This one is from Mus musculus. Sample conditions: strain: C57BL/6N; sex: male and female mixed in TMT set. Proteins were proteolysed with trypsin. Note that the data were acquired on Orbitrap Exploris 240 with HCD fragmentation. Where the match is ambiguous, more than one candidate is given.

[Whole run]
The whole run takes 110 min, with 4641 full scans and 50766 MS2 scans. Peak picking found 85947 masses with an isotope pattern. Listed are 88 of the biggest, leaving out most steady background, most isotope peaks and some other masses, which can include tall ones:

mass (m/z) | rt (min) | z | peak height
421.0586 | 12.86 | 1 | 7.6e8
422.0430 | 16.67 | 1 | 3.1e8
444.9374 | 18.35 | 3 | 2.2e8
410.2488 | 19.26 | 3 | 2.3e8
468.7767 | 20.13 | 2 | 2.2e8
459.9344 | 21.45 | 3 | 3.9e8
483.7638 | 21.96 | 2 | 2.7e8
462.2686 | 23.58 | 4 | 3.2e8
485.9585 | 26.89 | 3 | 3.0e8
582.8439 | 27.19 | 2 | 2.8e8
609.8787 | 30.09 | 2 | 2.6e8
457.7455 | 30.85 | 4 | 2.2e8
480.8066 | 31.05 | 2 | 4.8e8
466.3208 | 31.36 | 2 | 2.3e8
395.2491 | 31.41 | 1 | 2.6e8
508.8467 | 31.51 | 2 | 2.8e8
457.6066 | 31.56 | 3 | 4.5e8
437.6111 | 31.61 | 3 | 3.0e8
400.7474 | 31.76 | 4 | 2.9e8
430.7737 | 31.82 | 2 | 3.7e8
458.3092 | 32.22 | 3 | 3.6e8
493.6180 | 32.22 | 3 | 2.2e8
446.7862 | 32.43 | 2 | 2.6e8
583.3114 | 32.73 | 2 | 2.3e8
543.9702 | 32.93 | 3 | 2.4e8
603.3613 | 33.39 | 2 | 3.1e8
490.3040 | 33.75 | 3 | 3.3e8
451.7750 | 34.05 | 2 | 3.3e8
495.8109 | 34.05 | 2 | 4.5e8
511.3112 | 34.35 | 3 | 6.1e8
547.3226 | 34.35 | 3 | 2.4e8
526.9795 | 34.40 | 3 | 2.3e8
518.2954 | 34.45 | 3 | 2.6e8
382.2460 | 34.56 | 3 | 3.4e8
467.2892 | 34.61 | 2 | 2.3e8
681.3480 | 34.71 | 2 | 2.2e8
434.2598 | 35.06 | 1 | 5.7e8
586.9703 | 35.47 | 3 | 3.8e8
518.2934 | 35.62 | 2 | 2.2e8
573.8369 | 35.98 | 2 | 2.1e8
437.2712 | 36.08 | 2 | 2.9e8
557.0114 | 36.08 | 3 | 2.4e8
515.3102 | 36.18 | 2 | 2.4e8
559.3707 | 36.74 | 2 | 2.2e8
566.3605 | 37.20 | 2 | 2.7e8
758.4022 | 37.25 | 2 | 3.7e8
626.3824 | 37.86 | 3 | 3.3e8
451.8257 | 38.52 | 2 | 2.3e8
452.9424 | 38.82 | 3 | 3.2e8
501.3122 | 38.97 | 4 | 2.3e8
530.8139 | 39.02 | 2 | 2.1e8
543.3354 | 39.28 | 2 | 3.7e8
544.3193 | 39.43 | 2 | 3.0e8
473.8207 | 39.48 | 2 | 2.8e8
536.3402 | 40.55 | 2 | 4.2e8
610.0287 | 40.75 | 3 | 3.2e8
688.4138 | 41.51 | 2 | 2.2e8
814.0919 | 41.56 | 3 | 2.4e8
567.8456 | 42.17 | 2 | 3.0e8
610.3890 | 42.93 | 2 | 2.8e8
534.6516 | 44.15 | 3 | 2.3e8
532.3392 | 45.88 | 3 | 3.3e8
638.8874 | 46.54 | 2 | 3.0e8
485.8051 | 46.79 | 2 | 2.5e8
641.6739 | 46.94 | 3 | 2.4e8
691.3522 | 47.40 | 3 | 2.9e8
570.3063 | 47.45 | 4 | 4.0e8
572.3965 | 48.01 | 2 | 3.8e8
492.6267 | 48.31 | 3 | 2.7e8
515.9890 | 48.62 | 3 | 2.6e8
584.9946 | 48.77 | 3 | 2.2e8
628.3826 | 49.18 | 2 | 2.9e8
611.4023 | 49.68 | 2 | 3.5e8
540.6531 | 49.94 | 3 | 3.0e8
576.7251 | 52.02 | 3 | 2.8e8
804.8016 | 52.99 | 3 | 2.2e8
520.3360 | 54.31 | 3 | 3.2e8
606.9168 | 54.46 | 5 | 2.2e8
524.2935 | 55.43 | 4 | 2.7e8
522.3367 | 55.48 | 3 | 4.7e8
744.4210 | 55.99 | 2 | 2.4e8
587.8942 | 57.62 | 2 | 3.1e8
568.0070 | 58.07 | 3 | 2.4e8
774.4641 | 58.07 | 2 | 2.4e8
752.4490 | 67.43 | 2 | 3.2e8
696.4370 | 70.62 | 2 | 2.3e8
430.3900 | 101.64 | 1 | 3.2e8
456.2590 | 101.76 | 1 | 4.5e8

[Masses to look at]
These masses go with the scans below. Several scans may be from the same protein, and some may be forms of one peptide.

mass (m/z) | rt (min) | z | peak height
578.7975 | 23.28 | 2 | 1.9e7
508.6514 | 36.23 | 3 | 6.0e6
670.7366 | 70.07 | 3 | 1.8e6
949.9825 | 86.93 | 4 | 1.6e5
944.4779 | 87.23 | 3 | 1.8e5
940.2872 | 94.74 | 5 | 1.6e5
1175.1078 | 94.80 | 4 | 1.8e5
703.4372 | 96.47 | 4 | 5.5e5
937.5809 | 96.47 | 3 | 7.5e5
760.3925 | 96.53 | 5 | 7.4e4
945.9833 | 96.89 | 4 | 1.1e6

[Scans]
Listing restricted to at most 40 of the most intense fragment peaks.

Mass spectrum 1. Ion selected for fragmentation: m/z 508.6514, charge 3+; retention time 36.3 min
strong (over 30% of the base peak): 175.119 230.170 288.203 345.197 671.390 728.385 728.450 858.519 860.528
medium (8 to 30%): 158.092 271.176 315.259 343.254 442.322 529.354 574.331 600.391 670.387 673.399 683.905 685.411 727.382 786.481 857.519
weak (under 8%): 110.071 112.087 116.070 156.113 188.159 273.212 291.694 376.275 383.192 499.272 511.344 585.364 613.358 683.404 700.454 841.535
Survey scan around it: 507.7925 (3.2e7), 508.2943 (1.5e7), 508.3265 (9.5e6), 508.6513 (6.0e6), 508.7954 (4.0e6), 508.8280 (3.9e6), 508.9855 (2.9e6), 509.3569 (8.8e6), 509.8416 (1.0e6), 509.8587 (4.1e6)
Assignment: (tmt)-DK(tmt)EAFVK(tmt)
Estimated confidence: 90%
From: NADP-dependent malic enzyme, mitochondrial (Me3, Q8BMF3)
Marked peaks:
- y1 +K(tmt), 376.275
- b1 +(tmt)-D, 345.197
- cleaved tag, 230.170
Probably co-isolated: (tmt)-LVSAQIR, 2+, precursor 508.33. Ions: y1 175.119, y2 288.203, b2 442.322, b3 529.354, y5 574.331, b4 600.391, y6 673.399, b5 728.450, b6 841.535

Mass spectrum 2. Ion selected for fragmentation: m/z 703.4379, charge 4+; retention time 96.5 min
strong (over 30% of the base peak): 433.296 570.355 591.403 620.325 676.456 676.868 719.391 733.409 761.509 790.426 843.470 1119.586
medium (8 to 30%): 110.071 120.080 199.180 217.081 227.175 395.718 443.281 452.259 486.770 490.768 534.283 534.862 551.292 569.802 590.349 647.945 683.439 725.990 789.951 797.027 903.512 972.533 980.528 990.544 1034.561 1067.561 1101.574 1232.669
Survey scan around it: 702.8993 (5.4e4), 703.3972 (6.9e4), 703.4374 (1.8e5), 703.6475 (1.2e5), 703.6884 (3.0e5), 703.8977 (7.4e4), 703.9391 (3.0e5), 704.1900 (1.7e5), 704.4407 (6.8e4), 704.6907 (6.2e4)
Assignment: (tmt)-LVK(tmt)PTAIIGVAAIAGAFTEQILR
Estimated confidence: 90%
From: NADP-dependent malic enzyme, mitochondrial (Me3, Q8BMF3)
Marked peaks:
- y9, 1034.561
- b6++, 534.862
- b7++ +I, 591.403
- b8++ +I, 647.945
- b9++ +G, 676.456
- b10++ +V, 725.990
- b11++ +A, 761.509
- b12++ +A, 797.027
- imm. F, 120.080
Probably co-isolated: (tmt)-NVFEALSELIILTASHC(cam)LHGK(tmt), 4+, precursor 703.40. Ions: y2 433.296, b2 443.281, y3 570.355, b3 590.349, y4 683.439, b4 719.391, b5 790.426, y5 843.470, b6 903.512, y6 980.528, b7 990.544, y7 1067.561, b8 1119.586, b9 1232.669

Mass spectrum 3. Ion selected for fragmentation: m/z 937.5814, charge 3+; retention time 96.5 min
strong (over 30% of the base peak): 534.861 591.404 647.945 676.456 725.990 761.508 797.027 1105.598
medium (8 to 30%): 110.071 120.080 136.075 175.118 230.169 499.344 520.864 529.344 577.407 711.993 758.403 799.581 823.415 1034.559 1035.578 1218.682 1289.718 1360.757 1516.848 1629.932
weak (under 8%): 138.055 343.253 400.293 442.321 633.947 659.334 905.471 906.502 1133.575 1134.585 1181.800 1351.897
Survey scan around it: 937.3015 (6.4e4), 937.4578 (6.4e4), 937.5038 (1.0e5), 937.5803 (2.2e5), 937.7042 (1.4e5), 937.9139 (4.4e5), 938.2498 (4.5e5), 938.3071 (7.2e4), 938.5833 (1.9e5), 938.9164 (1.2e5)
The same neutral mass as scan 2, in a different charge state and at about the same time. Recurring here: that scan's b6++, b7++, b8++, b9++, b10++, b11++, b12++ and y9.
Assignment: (tmt)-LVK(tmt)PTAIIGVAAIAGAFTEQILR
Estimated confidence: 99%
From: NADP-dependent malic enzyme, mitochondrial (Me3, Q8BMF3)
Marked peaks:
- y1 +R, 175.118
- y4 +QIL, 529.344
- y7 +FTE, 906.502
- y9 +GA, 1034.559
- y10 +A, 1105.598
- y11 +I, 1218.682
- y12 +A, 1289.718
- y13 +A, 1360.757
- y15 +GV, 1516.848
- y16 +I, 1629.932
- b1 +(tmt)-L, 343.253
- b2 +V, 442.321
- b3 +K(tmt), 799.581
- b3++, 400.293
- b5++ +PT, 499.344
- b6++ +A, 534.861
- b7 +I, 1181.800
- b7++, 591.404
- b8++ +I, 647.945
- b9 +G, 1351.897
- b9++, 676.456
- b10++ +V, 725.990
- b11++ +A, 761.508
- b12++ +A, 797.027
- imm. F, 120.080
- cleaved tag, 230.169

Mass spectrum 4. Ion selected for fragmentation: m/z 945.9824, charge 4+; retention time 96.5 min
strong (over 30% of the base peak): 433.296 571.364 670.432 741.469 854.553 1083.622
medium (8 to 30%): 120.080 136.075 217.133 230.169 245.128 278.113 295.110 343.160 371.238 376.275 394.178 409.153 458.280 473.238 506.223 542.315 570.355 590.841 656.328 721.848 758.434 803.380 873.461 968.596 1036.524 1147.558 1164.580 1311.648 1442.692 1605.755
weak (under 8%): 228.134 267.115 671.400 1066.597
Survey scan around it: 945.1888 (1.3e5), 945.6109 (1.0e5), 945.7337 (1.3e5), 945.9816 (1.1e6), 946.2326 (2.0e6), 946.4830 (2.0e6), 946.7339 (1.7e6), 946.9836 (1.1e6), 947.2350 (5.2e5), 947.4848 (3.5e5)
Assignment: (tmt)-VEIVAINDPFIDLNYMVYMFQYDSTHGK(tmt)
Estimated confidence: 99%
From: Glyceraldehyde-3-phosphate dehydrogenase (Gapdh, P16858)
Marked peaks:
- y1 +K(tmt), 376.275
- y2 +G, 433.296
- y3 +H, 570.355
- y4 +T, 671.400
- y5 +S, 758.434
- y6 +D, 873.461
- y7 +Y, 1036.524
- y8 +Q, 1164.580
- y9 +F, 1311.648
- y9++, 656.328
- y10 +M, 1442.692
- y10++, 721.848
- y11 +Y, 1605.755
- y11++, 803.380
- b2 +(tmt)-VE, 458.280
- b3 +I, 571.364
- b4 +V, 670.432
- b5 +A, 741.469
- b6 +I, 854.553
- b7 +N, 968.596
- b8 +D, 1083.622
- y8-NH3, 1147.558
- b8-NH3, 1066.597
- int(PF-CO), 217.133
- int(IN), 228.134
- int(PF), 245.128
- int(YM-CO), 267.115
- int(NY), 278.113
- int(YM), 295.110
- int(IND), 343.160
- int(YMV), 394.178
- int(NYM), 409.153
- int(DPFI), 473.238
- int(DLNY), 506.223
- imm. F, 120.080
- imm. Y, 136.075
- cleaved tag, 230.169

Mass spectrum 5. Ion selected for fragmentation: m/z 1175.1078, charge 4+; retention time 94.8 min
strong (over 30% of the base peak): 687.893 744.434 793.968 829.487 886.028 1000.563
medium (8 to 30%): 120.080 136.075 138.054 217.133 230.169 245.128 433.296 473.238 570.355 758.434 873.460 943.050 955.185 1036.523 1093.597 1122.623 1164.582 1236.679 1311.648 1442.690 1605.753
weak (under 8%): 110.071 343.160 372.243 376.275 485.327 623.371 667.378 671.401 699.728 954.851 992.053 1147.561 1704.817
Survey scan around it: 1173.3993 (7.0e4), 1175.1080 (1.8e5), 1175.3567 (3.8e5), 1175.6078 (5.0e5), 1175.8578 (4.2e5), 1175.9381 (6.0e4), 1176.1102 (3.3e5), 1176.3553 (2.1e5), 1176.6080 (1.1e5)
Compared with scan 4, the neutral mass is about 916.50 Da heavier. Shared peaks include that scan's y4, y5, y6, y7, y8, y9, y10 and y11.
Assignment: (tmt)-AAIC(cam)SGK(tmt)VEIVAINDPFIDLNYMVYMFQYDSTHGK(tmt)
Estimated confidence: 99%
From: Glyceraldehyde-3-phosphate dehydrogenase (Gapdh, P16858)
Marked peaks:
- y1 +K(tmt), 376.275
- y2 +G, 433.296
- y3 +H, 570.355
- y4 +T, 671.401
- y5 +S, 758.434
- y6 +D, 873.460
- y7 +Y, 1036.523
- y8 +Q, 1164.582
- y9 +F, 1311.648
- y10 +M, 1442.690
- y11 +Y, 1605.753
- y12 +V, 1704.817
- b2 +(tmt)-AA, 372.243
- b3 +I, 485.327
- b8++, 623.371
- b9++ +E, 687.893
- b10++ +I, 744.434
- b11++ +V, 793.968
- b12++ +A, 829.487
- b13++ +I, 886.028
- b14++ +N, 943.050
- b15++ +D, 1000.563
- b17++ +PF, 1122.623
- b19++ +ID, 1236.679
- y8-NH3, 1147.561
- b15-NH3++, 992.053
- int(PF-CO), 217.133
- int(PF), 245.128
- int(IND), 343.160
- int(DPFI), 473.238
- imm. H, 110.071
- imm. F, 120.080
- imm. Y, 136.075
- cleaved tag, 230.169

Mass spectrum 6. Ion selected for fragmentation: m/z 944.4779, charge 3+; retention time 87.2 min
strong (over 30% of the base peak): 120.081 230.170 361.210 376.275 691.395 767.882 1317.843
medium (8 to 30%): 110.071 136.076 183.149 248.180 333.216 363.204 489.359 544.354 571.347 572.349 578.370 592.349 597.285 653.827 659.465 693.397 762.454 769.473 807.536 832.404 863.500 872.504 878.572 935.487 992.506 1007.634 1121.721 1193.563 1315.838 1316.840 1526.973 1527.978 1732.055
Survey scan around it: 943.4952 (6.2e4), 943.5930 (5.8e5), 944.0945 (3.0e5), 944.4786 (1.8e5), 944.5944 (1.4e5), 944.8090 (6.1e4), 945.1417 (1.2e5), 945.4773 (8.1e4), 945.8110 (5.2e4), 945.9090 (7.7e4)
Assignment: (tmt)-VRGEEYDDLLDEFMQAVTDK(tmt)
Estimated confidence: 90%
From: NADP-dependent malic enzyme, mitochondrial (Me3, Q8BMF3)
Marked peaks:
- y1 +K(tmt), 376.275
- y3 +TD, 592.349
- y5 +AV, 762.454
- b8, 1193.563
- b8++, 597.285
- b9++ +L, 653.827
- b11++ +LD, 767.882
- b12++ +E, 832.404
- y6-H2O, 872.504
- imm. F, 120.081
- imm. Y, 136.076
- cleaved tag, 230.170

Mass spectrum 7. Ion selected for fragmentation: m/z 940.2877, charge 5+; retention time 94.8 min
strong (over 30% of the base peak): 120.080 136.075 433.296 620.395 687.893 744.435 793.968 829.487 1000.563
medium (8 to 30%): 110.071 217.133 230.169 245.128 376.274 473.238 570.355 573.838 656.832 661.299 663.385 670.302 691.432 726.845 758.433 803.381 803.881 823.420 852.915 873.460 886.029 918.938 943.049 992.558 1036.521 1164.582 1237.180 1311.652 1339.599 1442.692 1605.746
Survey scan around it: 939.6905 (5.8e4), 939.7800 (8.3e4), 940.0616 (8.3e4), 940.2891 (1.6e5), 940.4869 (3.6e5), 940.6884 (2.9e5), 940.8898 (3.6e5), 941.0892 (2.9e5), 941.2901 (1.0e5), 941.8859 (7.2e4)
The same neutral mass as scan 5, at another charge and at about the same time. Recurring here: scan 5's y3, y5, y6, y7, y8, y9, y10 and y11.
Assignment: (tmt)-AAIC(cam)SGK(tmt)VEIVAINDPFIDLNYMVYMFQYDSTHGK(tmt)
Estimated confidence: 99%
From: Glyceraldehyde-3-phosphate dehydrogenase (Gapdh, P16858)
Marked peaks:
- y1 +K(tmt), 376.274
- y2 +G, 433.296
- y3 +H, 570.355
- y5 +ST, 758.433
- y6 +D, 873.460
- y7 +Y, 1036.521
- y8 +Q, 1164.582
- y9 +F, 1311.652
- y10 +M, 1442.692
- y11 +Y, 1605.746
- y11++, 803.381
- y12++ +V, 852.915
- b7++, 573.838
- b9++ +VE, 687.893
- b10++ +I, 744.435
- b11++ +V, 793.968
- b12++ +A, 829.487
- b13++ +I, 886.029
- b14++ +N, 943.049
- b15++ +D, 1000.563
- int(PF-CO), 217.133
- int(PF), 245.128
- int(DPFI), 473.238
- imm. H, 110.071
- imm. F, 120.080
- imm. Y, 136.075
- cleaved tag, 230.169
- y11++ isotope, 803.881

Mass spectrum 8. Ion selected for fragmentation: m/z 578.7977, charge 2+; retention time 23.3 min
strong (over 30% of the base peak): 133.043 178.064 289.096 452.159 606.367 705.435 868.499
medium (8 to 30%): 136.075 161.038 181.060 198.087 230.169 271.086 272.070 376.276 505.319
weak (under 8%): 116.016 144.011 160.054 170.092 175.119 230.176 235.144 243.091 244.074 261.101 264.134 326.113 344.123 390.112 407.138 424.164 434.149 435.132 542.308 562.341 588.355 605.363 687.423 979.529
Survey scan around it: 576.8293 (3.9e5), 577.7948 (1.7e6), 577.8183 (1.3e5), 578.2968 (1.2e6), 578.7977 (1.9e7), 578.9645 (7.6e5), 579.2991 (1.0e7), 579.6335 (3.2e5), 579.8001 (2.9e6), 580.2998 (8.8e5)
Assignment: C(cam)QYVTEK(tmt)
Estimated confidence: 99%
From: Fructose-bisphosphate aldolase A (Aldoa, P05064) (or a close relative)
Marked peaks:
- y1 +K(tmt), 376.276
- y2 +E, 505.319
- y3 +T, 606.367
- y4 +V, 705.435
- y5 +Y, 868.499
- b2 +C(cam)Q, 289.096
- b3 +Y, 452.159
- y3-H2O, 588.355
- y4-H2O, 687.423
- y6-NH3, 979.529
- b2-H2O, 271.086
- b2-NH3, 272.070
- b3-H2O, 434.149
- b3-NH3, 435.132
- a1, 133.043
- a2, 261.101
- a3, 424.164
- imm. Y, 136.075
- cleaved tag, 230.169

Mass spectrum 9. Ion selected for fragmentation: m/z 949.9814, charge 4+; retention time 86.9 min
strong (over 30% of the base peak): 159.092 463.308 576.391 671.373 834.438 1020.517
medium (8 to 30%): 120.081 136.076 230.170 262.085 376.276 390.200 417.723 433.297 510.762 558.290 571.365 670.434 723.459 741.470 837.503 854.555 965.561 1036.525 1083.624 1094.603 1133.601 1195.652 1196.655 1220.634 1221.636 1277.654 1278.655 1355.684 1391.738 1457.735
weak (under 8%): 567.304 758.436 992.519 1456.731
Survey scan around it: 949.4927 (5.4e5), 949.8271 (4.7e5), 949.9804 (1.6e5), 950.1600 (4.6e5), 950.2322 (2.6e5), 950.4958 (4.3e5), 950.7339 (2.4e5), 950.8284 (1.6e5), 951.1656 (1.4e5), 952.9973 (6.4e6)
Relative to scan 4, this peptide measures about 16.00 Da heavier. The peaks in common include scan 4's b4, b5, b6, b8, y1, y2, y5 and y7.
Assignment: (tmt)-VEIVAINDPFIDLNYMVYM(ox)FQYDSTHGK(tmt)
Estimated confidence: 50%
Also possible: (tmt)-VEIVAINDPFIDLNYM(ox)VYMFQYDSTHGK(tmt) [35%]
From: Glyceraldehyde-3-phosphate dehydrogenase (Gapdh, P16858)
Marked peaks (top candidate):
- y1 +K(tmt), 376.276
- y2 +G, 433.297
- y5 +STH, 758.436
- y7 +YD, 1036.525
- b3 +(tmt)-VEI, 571.365
- b4 +V, 670.434
- b5 +A, 741.470
- b6 +I, 854.555
- b8 +ND, 1083.624
- b5-H2O, 723.459
- imm. F, 120.081
- imm. Y, 136.076
- cleaved tag, 230.170

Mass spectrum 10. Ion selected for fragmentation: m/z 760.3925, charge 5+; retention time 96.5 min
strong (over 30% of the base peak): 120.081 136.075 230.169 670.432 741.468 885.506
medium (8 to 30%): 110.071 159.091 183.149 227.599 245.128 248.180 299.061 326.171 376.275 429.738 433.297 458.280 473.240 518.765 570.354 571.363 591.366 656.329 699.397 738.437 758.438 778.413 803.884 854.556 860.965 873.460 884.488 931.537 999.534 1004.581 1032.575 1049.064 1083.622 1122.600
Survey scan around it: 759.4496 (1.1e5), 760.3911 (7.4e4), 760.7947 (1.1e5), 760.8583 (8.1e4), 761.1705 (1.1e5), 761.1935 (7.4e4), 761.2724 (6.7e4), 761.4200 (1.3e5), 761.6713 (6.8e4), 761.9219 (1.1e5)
Assignment: (tmt)-VEIVAINDPFIDLNYMVYM(ox)FQYDSTHGK(tmt) at M+1
Estimated confidence: 45%
Also possible: (tmt)-VEIVAINDPFIDLNYM(ox)VYMFQYDSTHGK(tmt) at M+1 [40%]
From: Glyceraldehyde-3-phosphate dehydrogenase (Gapdh, P16858)
Marked peaks (top candidate):
- y1 +K(tmt), 376.275
- y2 +G, 433.297
- y3 +H, 570.354
- y5 +ST, 758.438
- y6 +D, 873.460
- y7++ +Y, 518.765
- y9++ +FQ, 656.329
- b2 +(tmt)-VE, 458.280
- b3 +I, 571.363
- b4 +V, 670.432
- b5 +A, 741.468
- b6 +I, 854.556
- b8 +ND, 1083.622
- int(PF), 245.128
- int(DPFI), 473.240
- imm. H, 110.071
- imm. F, 120.081
- imm. Y, 136.075
- cleaved tag, 230.169

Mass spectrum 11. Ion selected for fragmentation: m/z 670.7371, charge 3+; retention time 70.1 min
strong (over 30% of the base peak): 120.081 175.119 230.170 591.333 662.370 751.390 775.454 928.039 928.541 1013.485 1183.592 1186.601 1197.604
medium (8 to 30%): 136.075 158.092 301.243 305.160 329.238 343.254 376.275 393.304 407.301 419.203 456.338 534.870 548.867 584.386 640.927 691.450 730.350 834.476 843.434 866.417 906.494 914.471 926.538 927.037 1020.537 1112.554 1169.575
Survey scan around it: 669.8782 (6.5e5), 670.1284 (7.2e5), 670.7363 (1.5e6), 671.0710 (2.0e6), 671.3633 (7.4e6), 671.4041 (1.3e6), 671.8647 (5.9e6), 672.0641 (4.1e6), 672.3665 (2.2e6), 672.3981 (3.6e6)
Assignment: (tmt)-LLK(tmt)PWALTFSYGR
Estimated confidence: 99%
From: Fructose-bisphosphate aldolase A (Aldoa, P05064)
Marked peaks:
- y1 +R, 175.119
- y6, 730.350
- y7 +L, 843.434
- y8 +A, 914.471
- y10 +PW, 1197.604
- y12++ +LK(tmt), 834.476
- b1 +(tmt)-L, 343.254
- b2 +L, 456.338
- b3++ +K(tmt), 407.301
- b5++ +PW, 548.867
- b6++ +A, 584.386
- b7++ +L, 640.927
- b8++ +T, 691.450
- y1-NH3, 158.092
- imm. F, 120.081
- imm. Y, 136.075
- cleaved tag, 230.170

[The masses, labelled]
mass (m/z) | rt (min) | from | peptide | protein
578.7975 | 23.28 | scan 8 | C(cam)QYVTEK(tmt) | Aldoa (or a close relative)
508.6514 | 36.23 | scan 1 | (tmt)-DK(tmt)EAFVK(tmt) | Me3
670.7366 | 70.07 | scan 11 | (tmt)-LLK(tmt)PWALTFSYGR | Aldoa
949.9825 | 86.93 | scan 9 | (tmt)-VEIVAINDPFIDLNYMVYM(ox)FQYDSTHGK(tmt) (site uncertain) | Gapdh
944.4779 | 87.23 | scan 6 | (tmt)-VRGEEYDDLLDEFMQAVTDK(tmt) | Me3
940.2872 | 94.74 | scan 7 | (tmt)-AAIC(cam)SGK(tmt)VEIVAINDPFIDLNYMVYMFQYDSTHGK(tmt) | Gapdh
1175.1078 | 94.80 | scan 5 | (tmt)-AAIC(cam)SGK(tmt)VEIVAINDPFIDLNYMVYMFQYDSTHGK(tmt) | Gapdh
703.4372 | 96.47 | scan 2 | (tmt)-LVK(tmt)PTAIIGVAAIAGAFTEQILR | Me3
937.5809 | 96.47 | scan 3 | (tmt)-LVK(tmt)PTAIIGVAAIAGAFTEQILR | Me3
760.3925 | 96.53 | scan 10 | (tmt)-VEIVAINDPFIDLNYMVYM(ox)FQYDSTHGK(tmt) at M+1 (site uncertain) | Gapdh
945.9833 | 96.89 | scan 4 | (tmt)-VEIVAINDPFIDLNYMVYMFQYDSTHGK(tmt) | Gapdh

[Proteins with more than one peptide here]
- Scans 1, 2, 3 and 6: 3 peptides of NADP-dependent malic enzyme, mitochondrial (Me3, Q8BMF3). These scans cover residues 251-270, 405-427 and 570-576 of its 604 residues.
- Scans 4, 5, 7, 9 and 10: 2 peptides of Glyceraldehyde-3-phosphate dehydrogenase (Gapdh, P16858). These scans cover residues 19-53 of its 333 residues.
- Scans 8 and 11: 2 peptides of Fructose-bisphosphate aldolase A (Aldoa, P05064). These scans cover residues 202-208 and 292-304 of its 364 residues. 1 of the peptides could also come from a close relative.